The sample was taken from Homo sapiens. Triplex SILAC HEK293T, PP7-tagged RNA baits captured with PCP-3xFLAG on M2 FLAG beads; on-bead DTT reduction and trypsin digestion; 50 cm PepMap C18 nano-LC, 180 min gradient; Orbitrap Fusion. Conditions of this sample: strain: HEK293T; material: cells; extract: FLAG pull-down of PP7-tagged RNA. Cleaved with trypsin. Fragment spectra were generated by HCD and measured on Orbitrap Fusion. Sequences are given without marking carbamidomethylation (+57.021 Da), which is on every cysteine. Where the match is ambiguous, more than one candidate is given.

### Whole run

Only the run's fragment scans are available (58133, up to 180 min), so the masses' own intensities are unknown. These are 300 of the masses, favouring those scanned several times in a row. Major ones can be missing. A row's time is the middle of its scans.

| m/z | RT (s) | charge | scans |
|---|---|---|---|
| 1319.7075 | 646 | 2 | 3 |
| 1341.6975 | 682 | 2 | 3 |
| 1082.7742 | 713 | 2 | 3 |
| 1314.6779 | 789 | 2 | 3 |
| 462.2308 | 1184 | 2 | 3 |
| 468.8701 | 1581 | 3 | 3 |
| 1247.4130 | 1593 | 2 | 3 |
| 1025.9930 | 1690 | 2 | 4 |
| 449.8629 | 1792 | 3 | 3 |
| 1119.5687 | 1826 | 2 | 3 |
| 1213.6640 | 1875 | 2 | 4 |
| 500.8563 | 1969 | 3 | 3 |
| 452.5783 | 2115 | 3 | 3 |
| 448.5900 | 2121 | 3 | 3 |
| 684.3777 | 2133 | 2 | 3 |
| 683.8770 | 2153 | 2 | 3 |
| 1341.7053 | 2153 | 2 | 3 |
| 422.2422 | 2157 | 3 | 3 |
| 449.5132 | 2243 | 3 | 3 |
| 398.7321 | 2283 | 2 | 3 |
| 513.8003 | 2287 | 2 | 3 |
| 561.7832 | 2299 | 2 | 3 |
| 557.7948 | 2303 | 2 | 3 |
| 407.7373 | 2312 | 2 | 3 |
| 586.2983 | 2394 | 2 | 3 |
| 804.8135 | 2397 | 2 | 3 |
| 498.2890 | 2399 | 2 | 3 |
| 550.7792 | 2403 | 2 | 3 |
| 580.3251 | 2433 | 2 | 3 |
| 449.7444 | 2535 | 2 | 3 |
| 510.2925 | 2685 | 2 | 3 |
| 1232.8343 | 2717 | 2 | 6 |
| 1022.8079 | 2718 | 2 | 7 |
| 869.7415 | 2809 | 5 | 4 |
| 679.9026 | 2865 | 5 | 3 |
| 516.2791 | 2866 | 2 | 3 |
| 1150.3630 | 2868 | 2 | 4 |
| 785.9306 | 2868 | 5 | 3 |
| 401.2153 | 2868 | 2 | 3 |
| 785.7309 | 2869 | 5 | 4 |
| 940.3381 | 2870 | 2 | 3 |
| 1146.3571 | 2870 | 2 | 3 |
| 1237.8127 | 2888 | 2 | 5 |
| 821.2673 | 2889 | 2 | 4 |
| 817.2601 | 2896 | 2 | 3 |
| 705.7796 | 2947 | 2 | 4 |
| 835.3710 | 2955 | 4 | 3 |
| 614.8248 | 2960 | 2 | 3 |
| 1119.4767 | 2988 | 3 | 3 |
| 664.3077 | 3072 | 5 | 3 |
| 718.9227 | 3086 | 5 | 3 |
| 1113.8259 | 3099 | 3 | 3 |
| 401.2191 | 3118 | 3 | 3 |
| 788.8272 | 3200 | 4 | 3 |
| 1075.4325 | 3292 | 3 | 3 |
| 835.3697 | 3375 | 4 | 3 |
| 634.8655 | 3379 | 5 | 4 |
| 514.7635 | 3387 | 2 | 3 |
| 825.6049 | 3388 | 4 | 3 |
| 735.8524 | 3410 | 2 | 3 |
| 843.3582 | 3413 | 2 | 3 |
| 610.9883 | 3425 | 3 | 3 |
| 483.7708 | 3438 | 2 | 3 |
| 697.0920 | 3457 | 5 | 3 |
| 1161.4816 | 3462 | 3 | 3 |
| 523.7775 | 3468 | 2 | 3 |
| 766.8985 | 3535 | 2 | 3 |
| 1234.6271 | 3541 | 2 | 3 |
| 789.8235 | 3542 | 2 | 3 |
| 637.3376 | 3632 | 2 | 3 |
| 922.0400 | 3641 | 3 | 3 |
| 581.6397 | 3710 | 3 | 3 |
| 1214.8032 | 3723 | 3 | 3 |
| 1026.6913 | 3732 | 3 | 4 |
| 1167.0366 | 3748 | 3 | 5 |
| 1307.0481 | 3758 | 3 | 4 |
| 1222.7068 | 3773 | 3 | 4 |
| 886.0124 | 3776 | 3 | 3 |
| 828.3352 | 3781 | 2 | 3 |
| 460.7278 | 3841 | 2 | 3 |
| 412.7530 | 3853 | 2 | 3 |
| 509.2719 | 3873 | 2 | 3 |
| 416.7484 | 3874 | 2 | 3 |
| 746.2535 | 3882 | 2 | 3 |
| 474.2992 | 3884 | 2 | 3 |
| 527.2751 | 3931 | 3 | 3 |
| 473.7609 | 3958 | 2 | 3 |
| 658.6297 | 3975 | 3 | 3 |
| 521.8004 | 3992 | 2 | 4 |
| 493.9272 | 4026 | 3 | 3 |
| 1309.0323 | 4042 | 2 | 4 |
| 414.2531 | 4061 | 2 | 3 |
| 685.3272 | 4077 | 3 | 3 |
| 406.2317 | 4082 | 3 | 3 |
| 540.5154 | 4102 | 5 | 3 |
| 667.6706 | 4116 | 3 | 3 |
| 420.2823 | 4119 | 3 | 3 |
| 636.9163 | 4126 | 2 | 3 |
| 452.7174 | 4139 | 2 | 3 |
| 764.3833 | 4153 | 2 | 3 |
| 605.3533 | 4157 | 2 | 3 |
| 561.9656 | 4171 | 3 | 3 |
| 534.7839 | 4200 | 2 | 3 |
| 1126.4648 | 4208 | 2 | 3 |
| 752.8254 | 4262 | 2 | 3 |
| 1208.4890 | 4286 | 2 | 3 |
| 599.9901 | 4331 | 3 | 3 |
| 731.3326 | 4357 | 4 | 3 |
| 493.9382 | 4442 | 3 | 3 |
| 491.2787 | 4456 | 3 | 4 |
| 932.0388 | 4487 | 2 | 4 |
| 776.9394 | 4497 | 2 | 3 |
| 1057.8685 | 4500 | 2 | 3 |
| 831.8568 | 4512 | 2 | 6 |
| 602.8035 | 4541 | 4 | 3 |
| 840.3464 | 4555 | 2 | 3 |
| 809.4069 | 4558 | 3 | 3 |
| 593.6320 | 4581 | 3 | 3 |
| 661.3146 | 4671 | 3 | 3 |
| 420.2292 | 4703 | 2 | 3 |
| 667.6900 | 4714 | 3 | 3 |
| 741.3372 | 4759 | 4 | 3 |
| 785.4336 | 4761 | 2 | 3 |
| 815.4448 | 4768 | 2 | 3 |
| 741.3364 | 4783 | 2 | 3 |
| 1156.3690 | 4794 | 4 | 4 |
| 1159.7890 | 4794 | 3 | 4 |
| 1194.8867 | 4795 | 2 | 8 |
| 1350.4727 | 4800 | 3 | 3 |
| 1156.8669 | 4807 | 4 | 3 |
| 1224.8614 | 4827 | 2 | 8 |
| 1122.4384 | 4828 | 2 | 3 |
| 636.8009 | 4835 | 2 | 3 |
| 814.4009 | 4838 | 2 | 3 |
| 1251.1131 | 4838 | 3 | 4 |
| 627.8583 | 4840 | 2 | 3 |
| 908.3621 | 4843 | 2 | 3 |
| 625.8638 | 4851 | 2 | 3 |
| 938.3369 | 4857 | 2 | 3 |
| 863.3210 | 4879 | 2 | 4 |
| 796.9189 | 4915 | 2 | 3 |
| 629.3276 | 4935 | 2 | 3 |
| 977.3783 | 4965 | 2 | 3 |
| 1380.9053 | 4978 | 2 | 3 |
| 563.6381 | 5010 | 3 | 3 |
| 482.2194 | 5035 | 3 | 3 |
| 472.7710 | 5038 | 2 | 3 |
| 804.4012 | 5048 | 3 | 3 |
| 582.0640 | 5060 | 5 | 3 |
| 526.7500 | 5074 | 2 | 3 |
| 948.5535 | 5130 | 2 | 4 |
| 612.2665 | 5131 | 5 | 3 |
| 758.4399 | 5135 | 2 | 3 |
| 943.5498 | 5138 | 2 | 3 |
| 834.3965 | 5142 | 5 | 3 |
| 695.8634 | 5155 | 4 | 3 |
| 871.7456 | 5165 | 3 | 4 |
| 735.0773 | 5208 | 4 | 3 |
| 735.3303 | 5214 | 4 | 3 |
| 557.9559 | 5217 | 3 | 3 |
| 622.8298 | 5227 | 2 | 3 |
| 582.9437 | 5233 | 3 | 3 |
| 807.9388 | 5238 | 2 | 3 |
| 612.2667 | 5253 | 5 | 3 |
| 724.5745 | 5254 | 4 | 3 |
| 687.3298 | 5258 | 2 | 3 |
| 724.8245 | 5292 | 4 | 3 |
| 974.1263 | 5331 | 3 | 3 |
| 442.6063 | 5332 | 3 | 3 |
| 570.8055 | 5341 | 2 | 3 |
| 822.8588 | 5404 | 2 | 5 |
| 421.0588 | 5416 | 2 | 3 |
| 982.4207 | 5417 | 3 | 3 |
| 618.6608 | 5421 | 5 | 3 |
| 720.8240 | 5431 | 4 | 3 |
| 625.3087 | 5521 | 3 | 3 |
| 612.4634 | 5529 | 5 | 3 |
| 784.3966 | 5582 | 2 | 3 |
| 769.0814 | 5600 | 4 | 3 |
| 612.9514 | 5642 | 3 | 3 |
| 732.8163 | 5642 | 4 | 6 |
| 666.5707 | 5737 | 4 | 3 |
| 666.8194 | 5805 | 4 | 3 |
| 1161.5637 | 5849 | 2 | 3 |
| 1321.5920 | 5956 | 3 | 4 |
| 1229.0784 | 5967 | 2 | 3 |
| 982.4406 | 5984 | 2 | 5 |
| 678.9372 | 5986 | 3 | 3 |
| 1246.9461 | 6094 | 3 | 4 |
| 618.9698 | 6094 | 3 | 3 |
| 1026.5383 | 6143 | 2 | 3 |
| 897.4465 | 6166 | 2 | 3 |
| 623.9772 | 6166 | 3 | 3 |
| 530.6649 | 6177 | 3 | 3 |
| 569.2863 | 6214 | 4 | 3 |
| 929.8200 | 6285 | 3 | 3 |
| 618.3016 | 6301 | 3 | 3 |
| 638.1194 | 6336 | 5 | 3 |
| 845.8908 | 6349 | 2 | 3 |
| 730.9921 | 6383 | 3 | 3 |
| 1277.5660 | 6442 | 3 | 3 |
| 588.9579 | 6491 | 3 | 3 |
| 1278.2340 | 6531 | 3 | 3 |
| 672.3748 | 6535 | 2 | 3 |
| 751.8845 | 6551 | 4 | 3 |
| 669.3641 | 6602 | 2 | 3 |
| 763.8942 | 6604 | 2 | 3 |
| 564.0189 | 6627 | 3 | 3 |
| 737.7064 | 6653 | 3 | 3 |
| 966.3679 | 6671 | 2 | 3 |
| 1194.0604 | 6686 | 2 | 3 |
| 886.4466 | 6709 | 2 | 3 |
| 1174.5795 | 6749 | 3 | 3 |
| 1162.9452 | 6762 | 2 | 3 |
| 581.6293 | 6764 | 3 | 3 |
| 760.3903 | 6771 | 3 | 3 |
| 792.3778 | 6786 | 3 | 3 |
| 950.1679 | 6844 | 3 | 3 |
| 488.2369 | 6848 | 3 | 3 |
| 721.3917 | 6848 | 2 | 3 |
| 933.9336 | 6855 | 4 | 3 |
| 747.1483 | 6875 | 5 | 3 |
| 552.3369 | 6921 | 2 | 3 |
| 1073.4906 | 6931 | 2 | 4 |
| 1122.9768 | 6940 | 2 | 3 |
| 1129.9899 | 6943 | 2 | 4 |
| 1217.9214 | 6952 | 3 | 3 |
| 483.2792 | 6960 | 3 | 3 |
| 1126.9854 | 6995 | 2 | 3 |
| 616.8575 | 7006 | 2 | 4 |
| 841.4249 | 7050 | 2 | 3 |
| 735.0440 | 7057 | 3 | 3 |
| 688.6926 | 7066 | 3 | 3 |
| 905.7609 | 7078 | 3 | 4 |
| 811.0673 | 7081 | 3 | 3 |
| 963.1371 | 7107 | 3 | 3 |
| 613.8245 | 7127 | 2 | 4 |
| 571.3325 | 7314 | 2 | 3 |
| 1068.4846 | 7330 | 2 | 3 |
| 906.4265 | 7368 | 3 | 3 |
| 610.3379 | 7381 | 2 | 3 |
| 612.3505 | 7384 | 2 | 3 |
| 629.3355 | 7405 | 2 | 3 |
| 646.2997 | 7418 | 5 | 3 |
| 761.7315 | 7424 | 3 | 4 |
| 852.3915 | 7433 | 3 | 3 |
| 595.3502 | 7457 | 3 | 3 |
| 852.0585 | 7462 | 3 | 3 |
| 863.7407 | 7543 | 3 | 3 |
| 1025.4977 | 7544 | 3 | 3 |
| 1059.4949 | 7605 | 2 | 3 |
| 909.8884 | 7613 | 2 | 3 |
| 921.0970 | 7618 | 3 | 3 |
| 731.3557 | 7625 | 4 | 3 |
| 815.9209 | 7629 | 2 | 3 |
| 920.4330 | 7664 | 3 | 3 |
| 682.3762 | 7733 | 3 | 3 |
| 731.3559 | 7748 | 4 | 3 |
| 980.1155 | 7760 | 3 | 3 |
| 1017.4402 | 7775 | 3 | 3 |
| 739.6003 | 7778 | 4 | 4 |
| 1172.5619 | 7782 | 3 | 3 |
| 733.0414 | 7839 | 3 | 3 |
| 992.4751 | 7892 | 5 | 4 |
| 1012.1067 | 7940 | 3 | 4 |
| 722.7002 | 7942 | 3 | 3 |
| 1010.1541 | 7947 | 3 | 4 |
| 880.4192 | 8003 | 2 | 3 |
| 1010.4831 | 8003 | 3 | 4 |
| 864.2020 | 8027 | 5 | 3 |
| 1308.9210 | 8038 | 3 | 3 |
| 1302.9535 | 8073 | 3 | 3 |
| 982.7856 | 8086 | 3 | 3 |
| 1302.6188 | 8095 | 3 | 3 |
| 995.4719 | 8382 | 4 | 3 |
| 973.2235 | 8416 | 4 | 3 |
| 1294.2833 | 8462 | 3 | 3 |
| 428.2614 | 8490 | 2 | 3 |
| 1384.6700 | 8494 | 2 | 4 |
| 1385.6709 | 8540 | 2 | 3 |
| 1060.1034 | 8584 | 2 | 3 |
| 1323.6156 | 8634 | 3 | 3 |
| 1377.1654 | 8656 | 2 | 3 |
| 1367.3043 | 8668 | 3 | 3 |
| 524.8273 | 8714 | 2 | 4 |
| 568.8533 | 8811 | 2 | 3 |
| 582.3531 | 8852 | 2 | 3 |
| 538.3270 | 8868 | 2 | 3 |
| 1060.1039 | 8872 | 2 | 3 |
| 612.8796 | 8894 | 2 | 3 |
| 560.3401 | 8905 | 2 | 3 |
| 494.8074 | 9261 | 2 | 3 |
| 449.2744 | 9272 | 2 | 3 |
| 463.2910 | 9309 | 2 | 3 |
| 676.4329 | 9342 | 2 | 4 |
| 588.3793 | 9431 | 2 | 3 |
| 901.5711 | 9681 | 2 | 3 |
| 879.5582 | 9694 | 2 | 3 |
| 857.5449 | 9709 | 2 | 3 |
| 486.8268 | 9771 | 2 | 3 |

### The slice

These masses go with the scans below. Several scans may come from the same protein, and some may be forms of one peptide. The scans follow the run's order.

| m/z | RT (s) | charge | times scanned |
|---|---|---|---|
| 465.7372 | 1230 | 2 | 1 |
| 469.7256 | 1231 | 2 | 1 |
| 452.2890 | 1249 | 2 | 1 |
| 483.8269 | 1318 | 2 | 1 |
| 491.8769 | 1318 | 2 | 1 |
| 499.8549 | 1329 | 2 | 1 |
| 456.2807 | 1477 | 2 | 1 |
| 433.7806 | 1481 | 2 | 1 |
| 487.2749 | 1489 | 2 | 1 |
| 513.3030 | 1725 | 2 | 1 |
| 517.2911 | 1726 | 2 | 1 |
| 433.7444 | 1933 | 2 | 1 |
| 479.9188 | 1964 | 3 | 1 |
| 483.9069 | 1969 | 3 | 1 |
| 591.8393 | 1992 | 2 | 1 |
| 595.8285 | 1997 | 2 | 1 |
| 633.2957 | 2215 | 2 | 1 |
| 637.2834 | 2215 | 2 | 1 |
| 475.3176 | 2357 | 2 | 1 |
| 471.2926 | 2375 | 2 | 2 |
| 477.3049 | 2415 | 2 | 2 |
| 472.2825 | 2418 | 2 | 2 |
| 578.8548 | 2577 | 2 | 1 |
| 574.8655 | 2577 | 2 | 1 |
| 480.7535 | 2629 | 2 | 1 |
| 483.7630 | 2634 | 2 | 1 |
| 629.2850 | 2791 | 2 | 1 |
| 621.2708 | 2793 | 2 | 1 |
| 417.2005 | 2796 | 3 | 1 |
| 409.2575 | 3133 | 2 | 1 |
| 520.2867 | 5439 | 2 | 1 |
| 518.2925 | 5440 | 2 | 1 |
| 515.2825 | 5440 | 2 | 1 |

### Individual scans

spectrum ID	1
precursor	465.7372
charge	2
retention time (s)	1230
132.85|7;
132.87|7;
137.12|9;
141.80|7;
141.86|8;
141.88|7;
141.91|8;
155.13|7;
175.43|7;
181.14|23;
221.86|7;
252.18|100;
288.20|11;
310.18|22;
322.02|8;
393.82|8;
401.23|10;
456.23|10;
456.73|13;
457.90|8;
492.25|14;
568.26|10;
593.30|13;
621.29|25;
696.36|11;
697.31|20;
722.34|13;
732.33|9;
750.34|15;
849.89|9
Assignment: AR(+6)EEEER(+6)
Certainty: 0.99
Peak labels: 181.14 (y1) | 310.18 (y2) | 456.73 (precursor-H2O^2) | 492.25 (b4) | 568.26 (y4) | 593.30 (a5) | 621.29 (b5) | 697.31 (y5) | 722.34 (a6) | 750.34 (b6)

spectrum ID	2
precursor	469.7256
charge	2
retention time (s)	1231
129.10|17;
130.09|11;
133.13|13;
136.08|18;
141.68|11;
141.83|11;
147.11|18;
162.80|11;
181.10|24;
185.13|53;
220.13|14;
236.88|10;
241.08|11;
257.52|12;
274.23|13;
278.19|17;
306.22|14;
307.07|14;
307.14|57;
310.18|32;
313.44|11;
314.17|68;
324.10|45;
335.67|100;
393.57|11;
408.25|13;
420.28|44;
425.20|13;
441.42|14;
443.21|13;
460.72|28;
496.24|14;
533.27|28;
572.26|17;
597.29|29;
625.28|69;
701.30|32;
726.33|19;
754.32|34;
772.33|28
Assignment: AR(+10)EEEER(+10)
Certainty: 0.99
Peak labels: 185.13 (y1) | 314.17 (y2) | 443.21 (y3) | 460.72 (precursor-H2O^2) | 496.24 (b4) | 572.26 (y4) | 597.29 (a5) | 625.28 (b5) | 701.30 (y5) | 726.33 (a6) | 754.32 (b6)

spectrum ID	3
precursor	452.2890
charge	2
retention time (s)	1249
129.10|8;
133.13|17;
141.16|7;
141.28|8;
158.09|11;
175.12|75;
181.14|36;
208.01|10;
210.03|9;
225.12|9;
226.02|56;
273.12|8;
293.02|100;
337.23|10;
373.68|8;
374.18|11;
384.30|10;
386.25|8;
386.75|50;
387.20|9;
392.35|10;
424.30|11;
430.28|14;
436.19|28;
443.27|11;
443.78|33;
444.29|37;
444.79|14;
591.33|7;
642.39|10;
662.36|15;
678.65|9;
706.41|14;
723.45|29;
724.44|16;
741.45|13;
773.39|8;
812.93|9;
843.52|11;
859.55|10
Assignment: R(+6)VEEAK(+4)R(+6)
Certainty: 0.99
Peak labels: 181.14 (y1) | 384.30 (y3) | 443.78 (precursor-NH3^2) | 591.33 (b5) | 642.39 (y5) | 706.41 (b6-NH3) | 723.45 (b6) | 724.44 (y6-NH3) | 741.45 (y6)

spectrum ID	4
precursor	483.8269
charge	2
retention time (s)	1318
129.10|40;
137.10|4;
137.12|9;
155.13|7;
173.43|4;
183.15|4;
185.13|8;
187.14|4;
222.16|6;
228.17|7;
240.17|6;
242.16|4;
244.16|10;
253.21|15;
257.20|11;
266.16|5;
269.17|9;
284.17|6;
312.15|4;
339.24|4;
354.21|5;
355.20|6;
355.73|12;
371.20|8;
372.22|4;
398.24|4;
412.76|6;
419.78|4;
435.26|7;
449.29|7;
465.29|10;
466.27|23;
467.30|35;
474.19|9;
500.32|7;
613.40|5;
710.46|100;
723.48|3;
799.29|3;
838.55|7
Assignment: KKPLKQPK
Certainty: 0.99
Peak labels: 129.10 (y1-H2O) | 240.17 (b2-NH3) | 244.16 (y2) | 257.20 (b2) | 339.24 (internal KPL) | 354.21 (y3-H2O) | 355.20 (y3-NH3) | 355.73 (y6^2) | 372.22 (y3) | 419.78 (y7^2) | 467.30 (internal PLKQ) | 500.32 (y4) | 613.40 (y5) | 710.46 (y6) | 723.48 (b6) | 838.55 (y7)

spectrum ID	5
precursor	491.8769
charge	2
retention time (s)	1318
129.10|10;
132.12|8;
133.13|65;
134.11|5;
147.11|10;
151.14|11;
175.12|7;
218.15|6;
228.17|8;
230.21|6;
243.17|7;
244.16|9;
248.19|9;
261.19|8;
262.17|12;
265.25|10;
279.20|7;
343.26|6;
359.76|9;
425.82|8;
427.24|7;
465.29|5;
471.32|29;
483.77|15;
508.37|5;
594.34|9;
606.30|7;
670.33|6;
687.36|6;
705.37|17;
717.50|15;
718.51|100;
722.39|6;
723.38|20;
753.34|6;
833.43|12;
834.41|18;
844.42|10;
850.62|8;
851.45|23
Assignment: K(+4)K(+4)PLK(+4)QPK(+4)
Certainty: 0.99
Peak labels: 133.13 (y1-H2O) | 134.11 (y1-NH3) | 151.14 (y1) | 248.19 (y2) | 265.25 (b2) | 343.26 (internal K(+4)PL) | 359.76 (y6^2) | 425.82 (y7^2) | 471.32 (internal PLK(+4)Q) | 508.37 (y4) | 718.51 (y6) | 850.62 (y7)

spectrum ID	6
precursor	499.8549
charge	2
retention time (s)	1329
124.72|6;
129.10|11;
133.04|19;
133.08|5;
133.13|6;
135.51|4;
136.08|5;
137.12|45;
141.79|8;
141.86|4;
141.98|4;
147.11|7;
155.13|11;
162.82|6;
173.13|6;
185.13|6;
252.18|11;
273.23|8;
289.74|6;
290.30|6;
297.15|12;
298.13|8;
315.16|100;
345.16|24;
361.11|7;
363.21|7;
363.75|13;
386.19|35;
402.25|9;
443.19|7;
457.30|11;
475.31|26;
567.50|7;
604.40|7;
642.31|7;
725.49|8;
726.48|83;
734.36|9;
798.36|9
Assignment: K(+8)K(+8)PLK(+8)QPK(+8)
Certainty: 0.30
Runners-up: something unlisted (prob. 0.70)
Peak labels: 137.12 (y1-H2O) | 155.13 (y1) | 252.18 (y2) | 273.23 (b2) | 363.21 (y3-NH3) | 363.75 (y6^2) | 475.31 (internal PLK(+8)Q) | 726.48 (y6)

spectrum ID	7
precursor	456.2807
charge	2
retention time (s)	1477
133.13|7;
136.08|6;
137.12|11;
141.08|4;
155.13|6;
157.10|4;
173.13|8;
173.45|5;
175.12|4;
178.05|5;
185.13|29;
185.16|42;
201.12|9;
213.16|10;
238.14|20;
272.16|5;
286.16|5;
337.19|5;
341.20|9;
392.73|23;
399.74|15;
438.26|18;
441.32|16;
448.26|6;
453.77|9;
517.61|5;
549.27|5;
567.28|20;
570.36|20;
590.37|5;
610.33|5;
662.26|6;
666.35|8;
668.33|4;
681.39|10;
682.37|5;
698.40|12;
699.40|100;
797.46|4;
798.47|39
Assignment: IVEEQR(+6)K(+4)
Certainty: 0.99
Peak labels: 133.13 (y1-H2O) | 185.16 (a2) | 213.16 (b2) | 341.20 (y5-H2O^2) | 399.74 (y6^2) | 441.32 (y3) | 549.27 (internal EEQR(+6)) | 570.36 (y4) | 681.39 (y5-H2O) | 682.37 (y5-NH3) | 699.40 (y5) | 798.47 (y6)

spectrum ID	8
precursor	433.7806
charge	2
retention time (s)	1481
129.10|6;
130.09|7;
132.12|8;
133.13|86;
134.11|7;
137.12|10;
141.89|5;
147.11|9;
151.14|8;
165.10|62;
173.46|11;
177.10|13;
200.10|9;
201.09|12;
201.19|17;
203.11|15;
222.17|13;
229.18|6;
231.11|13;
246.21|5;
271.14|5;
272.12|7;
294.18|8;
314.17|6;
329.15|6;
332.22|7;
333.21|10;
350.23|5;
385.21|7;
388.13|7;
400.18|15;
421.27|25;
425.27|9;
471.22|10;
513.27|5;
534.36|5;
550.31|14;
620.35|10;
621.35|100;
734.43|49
Assignment: K(+4)IAEAQAK(+4)
Certainty: 0.99
Peak labels: 133.13 (y1-H2O) | 134.11 (y1-NH3) | 151.14 (y1) | 222.17 (y2) | 229.18 (b2-NH3) | 246.21 (b2) | 271.14 (internal AQA) | 272.12 (internal AEA) | 314.17 (internal IAE) | 329.15 (internal EAQ) | 332.22 (y3-H2O) | 333.21 (y3-NH3) | 350.23 (y3) | 385.21 (internal IAEA) | 400.18 (internal AEAQ) | 421.27 (y4) | 425.27 (precursor-NH3^2) | 550.31 (y5) | 621.35 (y6) | 734.43 (y7)

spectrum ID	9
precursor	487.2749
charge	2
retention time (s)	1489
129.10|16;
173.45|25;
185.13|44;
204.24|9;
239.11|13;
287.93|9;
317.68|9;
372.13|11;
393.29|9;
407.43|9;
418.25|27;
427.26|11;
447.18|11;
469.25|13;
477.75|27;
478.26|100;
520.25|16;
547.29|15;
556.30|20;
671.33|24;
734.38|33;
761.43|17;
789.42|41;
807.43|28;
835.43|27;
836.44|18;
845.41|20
Assignment: R(+10)K(+8)DEIER(+10)
Certainty: 0.99
Peak labels: 185.13 (y1) | 418.25 (b3) | 427.26 (y3) | 547.29 (b4) | 556.30 (y4) | 671.33 (y5) | 761.43 (a6) | 789.42 (b6) | 807.43 (y6)

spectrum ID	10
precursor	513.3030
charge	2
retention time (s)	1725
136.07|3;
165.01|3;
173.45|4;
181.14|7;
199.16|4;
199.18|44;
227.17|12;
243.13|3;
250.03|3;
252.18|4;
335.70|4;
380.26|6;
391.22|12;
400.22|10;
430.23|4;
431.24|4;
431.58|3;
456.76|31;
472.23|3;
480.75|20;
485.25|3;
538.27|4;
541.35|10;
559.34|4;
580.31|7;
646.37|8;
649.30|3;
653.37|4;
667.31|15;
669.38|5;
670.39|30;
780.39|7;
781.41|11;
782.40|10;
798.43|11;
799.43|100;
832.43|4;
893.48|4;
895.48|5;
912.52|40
Assignment: ILEENNR(+6)K(+4)
Certainty: 0.99
Peak labels: 199.18 (a2) | 227.17 (b2) | 243.13 (internal LE) | 335.70 (y5^2) | 391.22 (y6-H2O^2) | 400.22 (y6^2) | 456.76 (y7^2) | 541.35 (y4) | 653.37 (y5-NH3) | 670.39 (y5) | 781.41 (y6-H2O) | 782.40 (y6-NH3) | 799.43 (y6) | 895.48 (y7-NH3) | 912.52 (y7)

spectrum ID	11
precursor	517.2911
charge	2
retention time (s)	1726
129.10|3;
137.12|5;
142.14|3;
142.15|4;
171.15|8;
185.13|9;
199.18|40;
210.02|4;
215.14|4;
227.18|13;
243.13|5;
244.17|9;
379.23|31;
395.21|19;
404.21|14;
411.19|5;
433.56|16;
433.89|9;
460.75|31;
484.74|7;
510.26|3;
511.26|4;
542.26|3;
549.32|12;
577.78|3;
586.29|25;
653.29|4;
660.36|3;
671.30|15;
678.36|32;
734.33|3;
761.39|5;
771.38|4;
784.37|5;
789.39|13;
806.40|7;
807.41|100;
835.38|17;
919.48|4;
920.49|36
Compared with scan 10, the neutral mass is about 7.98 Da heavier. The peaks in common include that scan's b2. Shifted by that mass, divided by the ion's charge: that scan's y4 to 549.32, y5 to 678.36, y6 to 807.41, y6^2 to 404.21, y7 to 920.49.
Assignment: ILEENNR(+10)K(+8)
Certainty: 0.99
Peak labels: 137.12 (y1-H2O) | 199.18 (a2) | 215.14 (internal LE-CO) | 227.18 (b2) | 243.13 (internal LE) | 395.21 (y6-H2O^2) | 404.21 (y6^2) | 460.75 (y7^2) | 549.32 (y4) | 660.36 (y5-H2O) | 678.36 (y5) | 789.39 (y6-H2O) | 807.41 (y6) | 920.49 (y7)

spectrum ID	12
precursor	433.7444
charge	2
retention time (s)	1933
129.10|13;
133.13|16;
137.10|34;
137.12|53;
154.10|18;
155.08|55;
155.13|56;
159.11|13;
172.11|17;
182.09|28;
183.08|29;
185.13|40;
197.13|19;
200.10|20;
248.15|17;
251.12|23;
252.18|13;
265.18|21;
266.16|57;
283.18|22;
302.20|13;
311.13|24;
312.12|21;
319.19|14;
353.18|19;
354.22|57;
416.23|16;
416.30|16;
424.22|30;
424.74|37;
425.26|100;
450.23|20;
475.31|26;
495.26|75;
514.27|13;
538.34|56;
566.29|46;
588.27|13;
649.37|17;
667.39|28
Assignment: QAELAAQK(+8)
Certainty: 0.99
Peak labels: 137.12 (y1-H2O) | 155.13 (y1) | 172.11 (a2) | 182.09 (b2-H2O) | 183.08 (b2-NH3) | 185.13 (internal LA) | 200.10 (b2) | 265.18 (y2-H2O) | 266.16 (y2-NH3) | 283.18 (y2) | 311.13 (b3-H2O) | 312.12 (b3-NH3) | 354.22 (y3) | 424.22 (b4-H2O) | 424.74 (precursor-H2O^2) | 425.26 (y4) | 495.26 (b5-H2O) | 538.34 (y5) | 566.29 (b6-H2O) | 667.39 (y6)

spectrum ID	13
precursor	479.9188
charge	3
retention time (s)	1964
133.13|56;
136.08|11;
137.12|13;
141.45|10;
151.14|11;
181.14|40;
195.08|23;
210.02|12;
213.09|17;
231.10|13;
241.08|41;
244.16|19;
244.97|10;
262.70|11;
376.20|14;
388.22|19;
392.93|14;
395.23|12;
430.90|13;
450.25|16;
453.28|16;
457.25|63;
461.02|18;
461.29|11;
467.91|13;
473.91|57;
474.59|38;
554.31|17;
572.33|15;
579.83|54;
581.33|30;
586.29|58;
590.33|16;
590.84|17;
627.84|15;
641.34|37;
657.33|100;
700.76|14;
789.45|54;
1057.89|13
Assignment: EEEEK(+4)K(+4)AEFER(+6)
Certainty: 0.99
Peak labels: 181.14 (y1) | 231.10 (a2) | 241.08 (b2-H2O) | 395.23 (y6^2) | 457.25 (y3) | 461.29 (y7^2) | 473.91 (precursor-H2O^3) | 581.33 (y9-H2O^2) | 586.29 (y4) | 590.33 (y9^2) | 590.84 (y9^2+i) | 657.33 (y5) | 789.45 (y6)

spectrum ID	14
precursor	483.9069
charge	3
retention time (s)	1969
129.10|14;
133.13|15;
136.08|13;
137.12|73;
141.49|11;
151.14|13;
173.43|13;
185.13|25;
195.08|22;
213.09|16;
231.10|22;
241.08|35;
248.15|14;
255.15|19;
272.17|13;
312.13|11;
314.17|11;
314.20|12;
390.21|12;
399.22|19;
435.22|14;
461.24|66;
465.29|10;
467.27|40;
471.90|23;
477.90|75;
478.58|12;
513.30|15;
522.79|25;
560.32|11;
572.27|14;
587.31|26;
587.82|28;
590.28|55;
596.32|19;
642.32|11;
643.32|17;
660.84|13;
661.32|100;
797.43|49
Assignment: EEEEK(+8)K(+8)AEFER(+10)
Certainty: 0.99
Peak labels: 185.13 (y1) | 231.10 (a2) | 241.08 (b2-H2O) | 314.17 (y2) | 390.21 (y6-H2O^2) | 399.22 (y6^2) | 461.24 (y3) | 467.27 (y7^2) | 477.90 (precursor-H2O^3) | 522.79 (y8-H2O^2) | 572.27 (y4-H2O) | 587.31 (y9-H2O^2) | 587.82 (y9-H2O^2+i) | 590.28 (y4) | 596.32 (y9^2) | 643.32 (y5-H2O) | 660.84 (y10^2) | 661.32 (y5) | 797.43 (y6)

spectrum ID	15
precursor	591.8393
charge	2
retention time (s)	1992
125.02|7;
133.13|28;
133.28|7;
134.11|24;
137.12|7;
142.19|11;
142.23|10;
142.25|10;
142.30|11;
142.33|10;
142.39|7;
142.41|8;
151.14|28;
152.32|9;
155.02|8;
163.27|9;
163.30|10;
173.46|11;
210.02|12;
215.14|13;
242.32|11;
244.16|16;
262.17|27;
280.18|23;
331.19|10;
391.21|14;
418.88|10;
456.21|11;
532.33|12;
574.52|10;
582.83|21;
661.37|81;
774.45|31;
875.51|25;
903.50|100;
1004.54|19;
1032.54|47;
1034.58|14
Assignment: IR(+6)QQEIEEK(+4)
Certainty: 0.99
Peak labels: 133.13 (y1-H2O) | 134.11 (y1-NH3) | 151.14 (y1) | 262.17 (y2-H2O) | 280.18 (y2) | 331.19 (b5^2) | 391.21 (y3-H2O) | 532.33 (b4) | 582.83 (precursor-H2O^2) | 661.37 (b5) | 774.45 (b6) | 875.51 (a7) | 903.50 (b7) | 1004.54 (a8) | 1032.54 (b8)

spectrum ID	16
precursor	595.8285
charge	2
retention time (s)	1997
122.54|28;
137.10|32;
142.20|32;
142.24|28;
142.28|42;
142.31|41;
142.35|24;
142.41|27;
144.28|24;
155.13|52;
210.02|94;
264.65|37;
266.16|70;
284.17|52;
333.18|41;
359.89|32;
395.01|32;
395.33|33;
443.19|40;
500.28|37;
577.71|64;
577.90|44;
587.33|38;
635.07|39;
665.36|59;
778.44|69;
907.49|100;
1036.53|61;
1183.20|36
Assignment: IR(+10)QQEIEEK(+8)
Certainty: 0.99
Peak labels: 155.13 (y1) | 266.16 (y2-H2O) | 284.17 (y2) | 333.18 (b5^2) | 665.36 (b5) | 778.44 (b6) | 907.49 (b7) | 1036.53 (b8)

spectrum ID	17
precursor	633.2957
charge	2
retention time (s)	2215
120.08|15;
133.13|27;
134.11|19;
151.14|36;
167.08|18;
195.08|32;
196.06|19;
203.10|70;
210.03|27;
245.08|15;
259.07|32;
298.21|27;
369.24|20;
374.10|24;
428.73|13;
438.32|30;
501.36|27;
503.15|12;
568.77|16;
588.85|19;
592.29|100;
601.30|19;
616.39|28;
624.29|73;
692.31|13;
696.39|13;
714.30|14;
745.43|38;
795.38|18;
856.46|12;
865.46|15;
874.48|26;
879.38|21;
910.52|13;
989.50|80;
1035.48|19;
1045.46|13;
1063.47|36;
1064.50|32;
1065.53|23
Assignment: EM(ox)DEEDK(+4)AFK(+4)
Certainty: 0.99
Peak labels: 120.08 (imm(F)) | 133.13 (y1-H2O) | 134.11 (y1-NH3) | 151.14 (y1) | 245.08 (internal DE) | 259.07 (b2-H2O) | 298.21 (y2) | 369.24 (y3) | 374.10 (b3-H2O) | 428.73 (y7-H2O^2) | 501.36 (y4) | 503.15 (b4-H2O) | 568.77 (y9^2) | 601.30 (precursor-CH4SO^2) | 616.39 (y5) | 624.29 (precursor-H2O^2) | 745.43 (y6) | 856.46 (y7-H2O) | 874.48 (y7) | 989.50 (y8)

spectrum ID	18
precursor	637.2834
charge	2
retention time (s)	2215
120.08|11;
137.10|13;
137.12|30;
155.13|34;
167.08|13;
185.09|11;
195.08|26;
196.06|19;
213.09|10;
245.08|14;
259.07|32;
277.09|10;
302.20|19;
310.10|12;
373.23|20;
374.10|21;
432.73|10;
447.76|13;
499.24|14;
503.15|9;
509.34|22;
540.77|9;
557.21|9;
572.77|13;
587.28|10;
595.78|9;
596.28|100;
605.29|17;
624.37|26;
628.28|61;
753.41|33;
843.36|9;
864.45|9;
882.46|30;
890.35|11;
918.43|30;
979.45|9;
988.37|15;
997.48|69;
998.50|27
Against scan 17, this peptide measures about 7.98 Da heavier. Shifted by that mass: scan 17's y4 to 509.34, y5 to 624.37, y6 to 753.41, y7 to 882.46, y8 to 997.48.
Assignment: EM(ox)DEEDK(+8)AFK(+8)
Certainty: 0.99
Peak labels: 120.08 (imm(F)) | 137.12 (y1-H2O) | 155.13 (y1) | 213.09 (b2-CH4SO) | 245.08 (internal DE) | 259.07 (b2-H2O) | 277.09 (b2) | 302.20 (y2) | 373.23 (y3) | 374.10 (b3-H2O) | 432.73 (y7-H2O^2) | 499.24 (y8^2) | 503.15 (b4-H2O) | 509.34 (y4) | 605.29 (precursor-CH4SO^2) | 624.37 (y5) | 628.28 (precursor-H2O^2) | 753.41 (y6) | 864.45 (y7-H2O) | 882.46 (y7) | 997.48 (y8)

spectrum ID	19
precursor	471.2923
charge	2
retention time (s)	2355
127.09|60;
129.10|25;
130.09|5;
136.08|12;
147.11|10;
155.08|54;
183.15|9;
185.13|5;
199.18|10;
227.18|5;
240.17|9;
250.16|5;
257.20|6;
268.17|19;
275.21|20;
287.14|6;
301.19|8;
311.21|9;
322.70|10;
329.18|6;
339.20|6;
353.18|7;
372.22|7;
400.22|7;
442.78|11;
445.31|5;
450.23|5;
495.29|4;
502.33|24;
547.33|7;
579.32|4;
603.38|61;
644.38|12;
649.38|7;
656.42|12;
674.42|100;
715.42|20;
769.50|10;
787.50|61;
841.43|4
Assignment: GPLATGGIKK
Certainty: 0.99
Peak labels: 127.09 (a2) | 129.10 (y1-H2O) | 130.09 (y1-NH3) | 147.11 (y1) | 155.08 (b2) | 185.13 (internal LA) | 240.17 (a3) | 250.16 (b3-H2O) | 257.20 (y2-H2O) | 268.17 (b3) | 275.21 (y2) | 287.14 (internal ATGG) | 311.21 (a4) | 329.18 (internal TGGI) | 339.20 (b4) | 442.78 (y9^2) | 445.31 (y4) | 502.33 (y5) | 603.38 (y6) | 674.42 (y7) | 769.50 (y8-H2O) | 787.50 (y8)

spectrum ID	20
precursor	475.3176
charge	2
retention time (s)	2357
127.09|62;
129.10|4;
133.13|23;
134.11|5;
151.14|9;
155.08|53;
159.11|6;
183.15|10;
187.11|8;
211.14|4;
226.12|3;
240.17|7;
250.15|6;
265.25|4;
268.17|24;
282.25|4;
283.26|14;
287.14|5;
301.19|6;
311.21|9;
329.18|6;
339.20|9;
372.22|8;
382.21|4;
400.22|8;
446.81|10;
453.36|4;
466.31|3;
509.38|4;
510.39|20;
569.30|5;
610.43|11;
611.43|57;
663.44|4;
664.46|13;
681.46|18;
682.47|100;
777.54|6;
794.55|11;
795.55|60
Relative to scan 19, this peptide measures about 8.05 Da heavier. The peaks in common include scan 19's b2, b3 and b4. Moved by the same mass: scan 19's y2 to 283.26, y4 to 453.36, y5 to 510.39, y6 to 611.43, y7 to 682.47.
Assignment: GPLATGGIK(+4)K(+4)
Certainty: 0.99
Peak labels: 127.09 (a2) | 133.13 (y1-H2O) | 134.11 (y1-NH3) | 151.14 (y1) | 155.08 (b2) | 183.15 (internal PL-CO) | 211.14 (internal PL) | 240.17 (a3) | 250.15 (b3-H2O) | 265.25 (y2-H2O) | 268.17 (b3) | 283.26 (y2) | 287.14 (internal ATGG) | 311.21 (a4) | 329.18 (internal TGGI) | 339.20 (b4) | 446.81 (y9^2) | 453.36 (y4) | 466.31 (precursor-H2O^2) | 510.39 (y5) | 611.43 (y6) | 664.46 (y7-H2O) | 682.47 (y7) | 777.54 (y8-H2O) | 795.55 (y8)

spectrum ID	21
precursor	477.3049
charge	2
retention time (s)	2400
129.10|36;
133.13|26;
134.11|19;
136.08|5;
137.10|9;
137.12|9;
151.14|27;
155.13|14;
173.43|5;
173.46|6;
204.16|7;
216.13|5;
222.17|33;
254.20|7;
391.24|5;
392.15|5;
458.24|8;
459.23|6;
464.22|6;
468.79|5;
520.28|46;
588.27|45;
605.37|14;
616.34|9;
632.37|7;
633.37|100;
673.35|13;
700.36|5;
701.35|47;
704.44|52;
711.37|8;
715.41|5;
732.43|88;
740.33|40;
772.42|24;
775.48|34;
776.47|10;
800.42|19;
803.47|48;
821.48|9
Assignment: R(+6)VEELVAK(+4)
Certainty: 0.99
Peak labels: 133.13 (y1-H2O) | 134.11 (y1-NH3) | 151.14 (y1) | 204.16 (y2-H2O) | 222.17 (y2) | 391.24 (b3) | 468.79 (precursor-NH3^2) | 520.28 (b4) | 605.37 (a5) | 616.34 (b5-NH3) | 633.37 (b5) | 704.44 (a6) | 715.41 (b6-NH3) | 732.43 (b6) | 775.48 (a7) | 803.47 (b7)

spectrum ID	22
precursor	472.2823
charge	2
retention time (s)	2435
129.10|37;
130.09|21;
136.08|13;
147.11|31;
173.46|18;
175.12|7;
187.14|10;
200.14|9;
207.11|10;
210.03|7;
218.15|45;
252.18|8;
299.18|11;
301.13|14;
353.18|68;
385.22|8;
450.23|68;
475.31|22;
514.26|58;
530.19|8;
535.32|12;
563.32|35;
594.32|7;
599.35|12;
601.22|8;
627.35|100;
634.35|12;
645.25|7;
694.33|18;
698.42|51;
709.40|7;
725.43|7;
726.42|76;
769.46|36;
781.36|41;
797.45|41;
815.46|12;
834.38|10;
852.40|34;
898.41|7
Assignment: RVEELVAK
Certainty: 0.95
Peak labels: 129.10 (y1-H2O) | 130.09 (y1-NH3) | 147.11 (y1) | 200.14 (y2-H2O) | 218.15 (y2) | 385.22 (b3) | 514.26 (b4) | 599.35 (a5) | 627.35 (b5) | 698.42 (a6) | 709.40 (b6-NH3) | 726.42 (b6) | 769.46 (y7-H2O) | 797.45 (b7)

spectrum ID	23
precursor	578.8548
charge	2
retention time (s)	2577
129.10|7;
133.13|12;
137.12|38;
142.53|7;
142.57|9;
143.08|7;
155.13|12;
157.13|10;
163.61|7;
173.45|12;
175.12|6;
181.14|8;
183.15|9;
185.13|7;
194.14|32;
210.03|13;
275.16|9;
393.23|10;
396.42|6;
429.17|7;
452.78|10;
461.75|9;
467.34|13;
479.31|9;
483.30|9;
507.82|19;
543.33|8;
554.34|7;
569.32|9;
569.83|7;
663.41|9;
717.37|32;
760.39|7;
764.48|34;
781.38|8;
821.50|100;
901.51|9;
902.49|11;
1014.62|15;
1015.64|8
Assignment: AAGK(+8)GPLATGGIK(+8)
Certainty: 0.99
Peak labels: 137.12 (y1-H2O) | 143.08 (b2) | 155.13 (y1) | 157.13 (internal LA-CO) | 185.13 (internal LA) | 194.14 (internal GK(+8)) | 393.23 (b5) | 479.31 (y10^2) | 483.30 (y5) | 507.82 (y11^2) | 543.33 (y12^2) | 554.34 (y6) | 764.48 (y8) | 821.50 (y9) | 1014.62 (y11)

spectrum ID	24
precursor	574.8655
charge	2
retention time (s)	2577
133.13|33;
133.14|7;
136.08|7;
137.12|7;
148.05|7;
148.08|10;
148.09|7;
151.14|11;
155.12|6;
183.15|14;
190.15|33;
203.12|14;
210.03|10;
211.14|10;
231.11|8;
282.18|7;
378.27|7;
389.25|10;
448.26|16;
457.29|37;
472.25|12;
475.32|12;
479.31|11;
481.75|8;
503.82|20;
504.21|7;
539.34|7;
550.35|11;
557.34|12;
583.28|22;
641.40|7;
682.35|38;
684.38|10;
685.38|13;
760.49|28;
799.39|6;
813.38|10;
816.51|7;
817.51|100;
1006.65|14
Against scan 23, the neutral mass is about 7.98 Da lighter. Shifted by that mass, divided by the ion's charge: scan 23's y10^2 to 475.32, y11 to 1006.65, y11^2 to 503.82, y12^2 to 539.34.
Assignment: AAGK(+4)GPLATGGIK(+4)
Certainty: 0.99
Peak labels: 133.13 (y1-H2O) | 151.14 (y1) | 282.18 (internal PLA) | 378.27 (y4) | 389.25 (b5) | 475.32 (y10^2) | 479.31 (y5) | 503.82 (y11^2) | 539.34 (y12^2) | 550.35 (y6) | 760.49 (y8) | 817.51 (y9) | 1006.65 (y11)

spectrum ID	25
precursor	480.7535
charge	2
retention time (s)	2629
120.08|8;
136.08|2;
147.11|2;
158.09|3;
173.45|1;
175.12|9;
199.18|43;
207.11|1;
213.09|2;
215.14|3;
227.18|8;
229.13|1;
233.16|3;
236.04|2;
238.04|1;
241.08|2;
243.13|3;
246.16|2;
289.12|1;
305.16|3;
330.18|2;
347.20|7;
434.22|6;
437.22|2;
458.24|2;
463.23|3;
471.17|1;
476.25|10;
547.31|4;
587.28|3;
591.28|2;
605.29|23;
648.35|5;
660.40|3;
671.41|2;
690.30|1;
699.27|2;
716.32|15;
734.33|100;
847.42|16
Assignment: LIEEETAR
Certainty: 0.99
Peak labels: 158.09 (y1-NH3) | 175.12 (y1) | 199.18 (a2) | 215.14 (internal IE-CO) | 227.18 (b2) | 229.13 (y2-NH3) | 243.13 (internal IE) | 246.16 (y2) | 330.18 (y3-NH3) | 347.20 (y3) | 458.24 (y4-H2O) | 476.25 (y4) | 587.28 (y5-H2O) | 605.29 (y5) | 716.32 (y6-H2O) | 734.33 (y6) | 847.42 (y7)

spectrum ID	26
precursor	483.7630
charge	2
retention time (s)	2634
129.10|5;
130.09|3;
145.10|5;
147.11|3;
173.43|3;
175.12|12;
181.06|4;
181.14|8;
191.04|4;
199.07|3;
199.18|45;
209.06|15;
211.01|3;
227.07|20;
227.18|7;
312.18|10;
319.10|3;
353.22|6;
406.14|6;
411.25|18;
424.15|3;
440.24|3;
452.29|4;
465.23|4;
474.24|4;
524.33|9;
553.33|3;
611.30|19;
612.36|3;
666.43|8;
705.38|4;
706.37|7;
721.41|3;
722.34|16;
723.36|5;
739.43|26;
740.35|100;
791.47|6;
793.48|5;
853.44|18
Compared with scan 25, this peptide measures about 6.02 Da heavier. The peaks in common include scan 25's b2. Shifted by that mass: that scan's y1 to 181.14, y3 to 353.22, y6 to 740.35, y7 to 853.44.
Assignment: LIEEETAR(+6)
Certainty: 0.99
Peak labels: 181.14 (y1) | 199.18 (a2) | 227.18 (b2) | 353.22 (y3) | 465.23 (y4-NH3) | 722.34 (y6-H2O) | 740.35 (y6) | 853.44 (y7)

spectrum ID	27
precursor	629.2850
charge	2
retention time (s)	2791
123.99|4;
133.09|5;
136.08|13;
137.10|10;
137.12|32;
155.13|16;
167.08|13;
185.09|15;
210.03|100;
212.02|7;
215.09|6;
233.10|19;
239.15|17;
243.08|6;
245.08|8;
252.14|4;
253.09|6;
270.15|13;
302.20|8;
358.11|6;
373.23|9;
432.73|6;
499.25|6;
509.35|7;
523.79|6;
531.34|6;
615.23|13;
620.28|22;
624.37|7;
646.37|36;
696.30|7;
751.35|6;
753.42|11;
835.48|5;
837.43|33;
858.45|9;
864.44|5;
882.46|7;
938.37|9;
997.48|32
Relative to scan 18, the neutral mass is about 16.00 Da lighter. The peaks in common include scan 18's y2, y3, y4, y5, y6, y7, y8 and y8^2.
Assignment: EMDEEDK(+8)AFK(+8)
Certainty: 0.99
Peak labels: 137.12 (y1-H2O) | 155.13 (y1) | 233.10 (a2) | 243.08 (b2-H2O) | 302.20 (y2) | 358.11 (b3-H2O) | 373.23 (y3) | 432.73 (y7-H2O^2) | 499.25 (y8^2) | 509.35 (y4) | 620.28 (precursor-H2O^2) | 624.37 (y5) | 753.42 (y6) | 864.44 (y7-H2O) | 882.46 (y7) | 938.37 (b8-H2O) | 997.48 (y8)

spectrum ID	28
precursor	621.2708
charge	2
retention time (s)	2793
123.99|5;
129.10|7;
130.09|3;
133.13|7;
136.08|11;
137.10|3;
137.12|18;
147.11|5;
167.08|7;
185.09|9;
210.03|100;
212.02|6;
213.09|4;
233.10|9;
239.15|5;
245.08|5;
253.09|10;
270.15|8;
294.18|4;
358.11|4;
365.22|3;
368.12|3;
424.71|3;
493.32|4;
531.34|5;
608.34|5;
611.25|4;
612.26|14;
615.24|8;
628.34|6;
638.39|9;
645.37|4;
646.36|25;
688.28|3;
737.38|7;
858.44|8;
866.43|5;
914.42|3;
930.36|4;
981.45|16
Against scan 27, the neutral mass is about 16.03 Da lighter. Moved by the same mass: that scan's y4 to 493.32, y5 to 608.34, y6 to 737.38, y7 to 866.43, y8 to 981.45.
Assignment: EMDEEDKAFK
Certainty: 0.99
Peak labels: 129.10 (y1-H2O) | 130.09 (y1-NH3) | 147.11 (y1) | 233.10 (a2) | 294.18 (y2) | 358.11 (b3-H2O) | 365.22 (y3) | 424.71 (y7-H2O^2) | 493.32 (y4) | 608.34 (y5) | 612.26 (precursor-H2O^2) | 737.38 (y6) | 866.43 (y7) | 981.45 (y8)

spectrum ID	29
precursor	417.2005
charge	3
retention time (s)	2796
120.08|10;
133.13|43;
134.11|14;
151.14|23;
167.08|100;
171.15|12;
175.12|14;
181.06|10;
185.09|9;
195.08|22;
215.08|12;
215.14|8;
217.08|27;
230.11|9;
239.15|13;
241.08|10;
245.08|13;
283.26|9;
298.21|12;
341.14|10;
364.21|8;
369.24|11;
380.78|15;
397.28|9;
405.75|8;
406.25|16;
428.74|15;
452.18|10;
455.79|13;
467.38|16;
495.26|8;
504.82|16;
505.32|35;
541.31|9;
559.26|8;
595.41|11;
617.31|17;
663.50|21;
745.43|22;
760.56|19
Against scan 17, this peptide measures about 16.00 Da lighter. Shared peaks include scan 17's y1, y2, y3 and y6.
Assignment: EMDEEDK(+4)AFK(+4)
Certainty: 0.99
Peak labels: 120.08 (imm(F)) | 133.13 (y1-H2O) | 134.11 (y1-NH3) | 151.14 (y1) | 298.21 (y2) | 364.21 (y6-H2O^2) | 369.24 (y3) | 428.74 (y7-H2O^2) | 495.26 (y8^2) | 745.43 (y6)

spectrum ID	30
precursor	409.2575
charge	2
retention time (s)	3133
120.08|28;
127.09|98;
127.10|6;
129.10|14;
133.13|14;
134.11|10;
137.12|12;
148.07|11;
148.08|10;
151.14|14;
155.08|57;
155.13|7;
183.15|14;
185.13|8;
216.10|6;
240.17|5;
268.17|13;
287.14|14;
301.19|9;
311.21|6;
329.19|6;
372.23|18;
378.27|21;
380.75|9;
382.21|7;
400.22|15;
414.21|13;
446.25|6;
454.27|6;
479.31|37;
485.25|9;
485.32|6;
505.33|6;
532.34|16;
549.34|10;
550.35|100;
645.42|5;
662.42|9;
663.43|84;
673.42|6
Relative to scan 20, this peptide measures about 132.12 Da lighter. Shared peaks include that scan's b2, b3 and y1. Moved by the same mass, divided by the ion's charge: that scan's y5 to 378.27 (y4 here), y6 to 479.31 (y5 here), y7 to 550.35 (y6 here), y8 to 663.43 (y7 here), y9^2 to 380.75 (y8^2 here).
Assignment: GPLATGGIK(+4)
Certainty: 0.99
Peak labels: 127.09 (a2) | 133.13 (y1-H2O) | 134.11 (y1-NH3) | 151.14 (y1) | 155.08 (b2) | 185.13 (internal LA) | 216.10 (internal TGG) | 240.17 (a3) | 268.17 (b3) | 287.14 (internal ATGG) | 378.27 (y4) | 380.75 (y8^2) | 479.31 (y5) | 532.34 (y6-H2O) | 550.35 (y6) | 645.42 (y7-H2O) | 663.43 (y7)

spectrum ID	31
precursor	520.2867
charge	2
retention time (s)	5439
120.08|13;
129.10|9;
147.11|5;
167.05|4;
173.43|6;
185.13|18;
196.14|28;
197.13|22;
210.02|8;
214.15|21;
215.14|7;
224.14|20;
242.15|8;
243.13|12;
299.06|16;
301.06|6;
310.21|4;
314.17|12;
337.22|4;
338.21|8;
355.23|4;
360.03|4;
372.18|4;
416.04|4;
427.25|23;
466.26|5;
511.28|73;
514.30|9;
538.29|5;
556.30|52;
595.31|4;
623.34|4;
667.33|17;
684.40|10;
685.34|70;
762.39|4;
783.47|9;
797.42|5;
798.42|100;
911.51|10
Assignment: QLLEELER(+10)
Certainty: 0.99
Peak labels: 185.13 (y1) | 214.15 (a2) | 215.14 (internal LE-CO) | 224.14 (b2-H2O) | 242.15 (b2) | 243.13 (internal LE) | 314.17 (y2) | 337.22 (b3-H2O) | 338.21 (b3-NH3) | 355.23 (b3) | 372.18 (internal LEE) | 427.25 (y3) | 466.26 (b4-H2O) | 511.28 (precursor-H2O^2) | 538.29 (y4-H2O) | 556.30 (y4) | 595.31 (b5-H2O) | 667.33 (y5-H2O) | 685.34 (y5) | 798.42 (y6) | 911.51 (y7)

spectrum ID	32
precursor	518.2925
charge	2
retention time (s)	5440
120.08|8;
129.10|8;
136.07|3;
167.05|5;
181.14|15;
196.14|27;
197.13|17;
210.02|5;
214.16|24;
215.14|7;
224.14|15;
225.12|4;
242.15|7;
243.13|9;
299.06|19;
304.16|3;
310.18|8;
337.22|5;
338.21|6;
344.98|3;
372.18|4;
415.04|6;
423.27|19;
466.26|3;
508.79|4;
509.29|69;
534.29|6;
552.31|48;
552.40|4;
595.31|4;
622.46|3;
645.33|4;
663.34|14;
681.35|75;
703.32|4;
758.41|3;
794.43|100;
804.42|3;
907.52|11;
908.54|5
Against scan 31, this peptide measures about 3.99 Da lighter. Recurring here: that scan's b2. Shifted by that mass: scan 31's y1 to 181.14, y2 to 310.18, y3 to 423.27, y4 to 552.31, y5 to 681.35.
Assignment: QLLEELER(+6)
Certainty: 0.99
Peak labels: 181.14 (y1) | 214.16 (a2) | 215.14 (internal LE-CO) | 224.14 (b2-H2O) | 225.12 (b2-NH3) | 242.15 (b2) | 243.13 (internal LE) | 310.18 (y2) | 337.22 (b3-H2O) | 338.21 (b3-NH3) | 372.18 (internal LEE) | 423.27 (y3) | 466.26 (b4-H2O) | 509.29 (precursor-H2O^2) | 534.29 (y4-H2O) | 552.31 (y4) | 595.31 (b5-H2O) | 663.34 (y5-H2O) | 681.35 (y5) | 794.43 (y6) | 907.52 (y7)

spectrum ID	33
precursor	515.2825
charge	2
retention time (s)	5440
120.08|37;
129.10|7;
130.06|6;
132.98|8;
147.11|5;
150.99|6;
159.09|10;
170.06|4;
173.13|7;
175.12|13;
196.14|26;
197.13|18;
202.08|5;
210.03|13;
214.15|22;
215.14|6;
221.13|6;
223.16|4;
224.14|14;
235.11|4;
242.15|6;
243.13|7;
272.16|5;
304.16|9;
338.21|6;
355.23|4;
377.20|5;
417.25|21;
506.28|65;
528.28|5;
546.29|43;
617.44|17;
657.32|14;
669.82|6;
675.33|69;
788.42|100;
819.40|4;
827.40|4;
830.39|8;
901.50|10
Compared with scan 32, the neutral mass is about 6.02 Da lighter. Recurring here: that scan's b2. Moved by the same mass: scan 32's y1 to 175.12, y2 to 304.16, y3 to 417.25, y4 to 546.29, y5 to 675.33.
Assignment: QLLEELER
Certainty: 0.99
Peak labels: 175.12 (y1) | 214.15 (a2) | 215.14 (internal LE-CO) | 224.14 (b2-H2O) | 242.15 (b2) | 243.13 (internal LE) | 304.16 (y2) | 338.21 (b3-NH3) | 355.23 (b3) | 417.25 (y3) | 506.28 (precursor-H2O^2) | 528.28 (y4-H2O) | 546.29 (y4) | 657.32 (y5-H2O) | 675.33 (y5) | 788.42 (y6) | 901.50 (y7)

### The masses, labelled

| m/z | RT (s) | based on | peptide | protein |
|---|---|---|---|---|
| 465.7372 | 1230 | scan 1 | AR(+6)EEEER(+6) | ARGLU1 (or a close relative) |
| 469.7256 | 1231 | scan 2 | AR(+10)EEEER(+10) | ARGLU1 (or a close relative) |
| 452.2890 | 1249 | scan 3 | R(+6)VEEAK(+4)R(+6) | ARGLU1 |
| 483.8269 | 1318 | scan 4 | KKPLKQPK | TMA7 |
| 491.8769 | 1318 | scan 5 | K(+4)K(+4)PLK(+4)QPK(+4) | TMA7 |
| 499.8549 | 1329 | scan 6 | K(+8)K(+8)PLK(+8)QPK(+8) (only a guess) | TMA7, if the peptide is right |
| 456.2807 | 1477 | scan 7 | IVEEQR(+6)K(+4) | ARGLU1 |
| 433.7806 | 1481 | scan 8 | K(+4)IAEAQAK(+4) | ARGLU1 |
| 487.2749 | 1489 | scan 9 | R(+10)K(+8)DEIER(+10) | ARGLU1 |
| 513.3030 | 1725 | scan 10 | ILEENNR(+6)K(+4) | ARGLU1 |
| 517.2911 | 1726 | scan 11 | ILEENNR(+10)K(+8) | ARGLU1 |
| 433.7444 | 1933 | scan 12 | QAELAAQK(+8) | ARGLU1 |
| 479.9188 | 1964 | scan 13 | EEEEK(+4)K(+4)AEFER(+6) | ARGLU1 |
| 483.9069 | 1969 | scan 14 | EEEEK(+8)K(+8)AEFER(+10) | ARGLU1 |
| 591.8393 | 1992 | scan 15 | IR(+6)QQEIEEK(+4) | ARGLU1 |
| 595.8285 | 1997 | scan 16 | IR(+10)QQEIEEK(+8) | ARGLU1 |
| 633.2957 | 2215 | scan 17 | EM(ox)DEEDK(+4)AFK(+4) | TMA7 |
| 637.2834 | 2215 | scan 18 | EM(ox)DEEDK(+8)AFK(+8) | TMA7 |
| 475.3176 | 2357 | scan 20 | GPLATGGIK(+4)K(+4) | TMA7 (or a close relative) |
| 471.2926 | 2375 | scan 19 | GPLATGGIKK | TMA7 (or a close relative) |
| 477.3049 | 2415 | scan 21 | R(+6)VEELVAK(+4) | ARGLU1 |
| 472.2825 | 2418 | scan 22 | RVEELVAK | ARGLU1 |
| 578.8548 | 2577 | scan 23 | AAGK(+8)GPLATGGIK(+8) | TMA7 |
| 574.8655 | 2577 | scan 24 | AAGK(+4)GPLATGGIK(+4) | TMA7 |
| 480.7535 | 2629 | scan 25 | LIEEETAR | ARGLU1 |
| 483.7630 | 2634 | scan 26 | LIEEETAR(+6) | ARGLU1 |
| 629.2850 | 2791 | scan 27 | EMDEEDK(+8)AFK(+8) | TMA7 |
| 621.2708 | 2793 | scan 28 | EMDEEDKAFK | TMA7 |
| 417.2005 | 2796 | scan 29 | EMDEEDK(+4)AFK(+4) | TMA7 |
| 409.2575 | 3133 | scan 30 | GPLATGGIK(+4) | TMA7 (or a close relative) |
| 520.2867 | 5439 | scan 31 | QLLEELER(+10) | ARGLU1 |
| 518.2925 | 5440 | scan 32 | QLLEELER(+6) | ARGLU1 |
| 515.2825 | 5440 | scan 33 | QLLEELER | ARGLU1 |

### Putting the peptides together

- Scans 1, 2, 3, 7, 8, 9, 10, 11, 12, 13, 14, 15, 16, 21, 22, 25, 26, 31, 32 and 33: 12 peptides of Arginine and glutamate-rich protein 1 (ARGLU1, Q9NWB6). These scans cover residues 102-112, 116-140, 149-155, 160-166, 171-178, 181-195, 204-218 and 226-232 of its 273 residues. 1 of the peptides could also come from a close relative.
- Scans 4, 5, 17, 18, 19, 20, 23, 24, 27, 28, 29 and 30: 5 peptides of Translation machinery-associated protein 7 (TMA7, Q9Y2S6). These scans cover residues 9-16, 21-30 and 47-60 of its 64 residues. 2 of the peptides could also come from a close relative. Scan 6 may belong here too.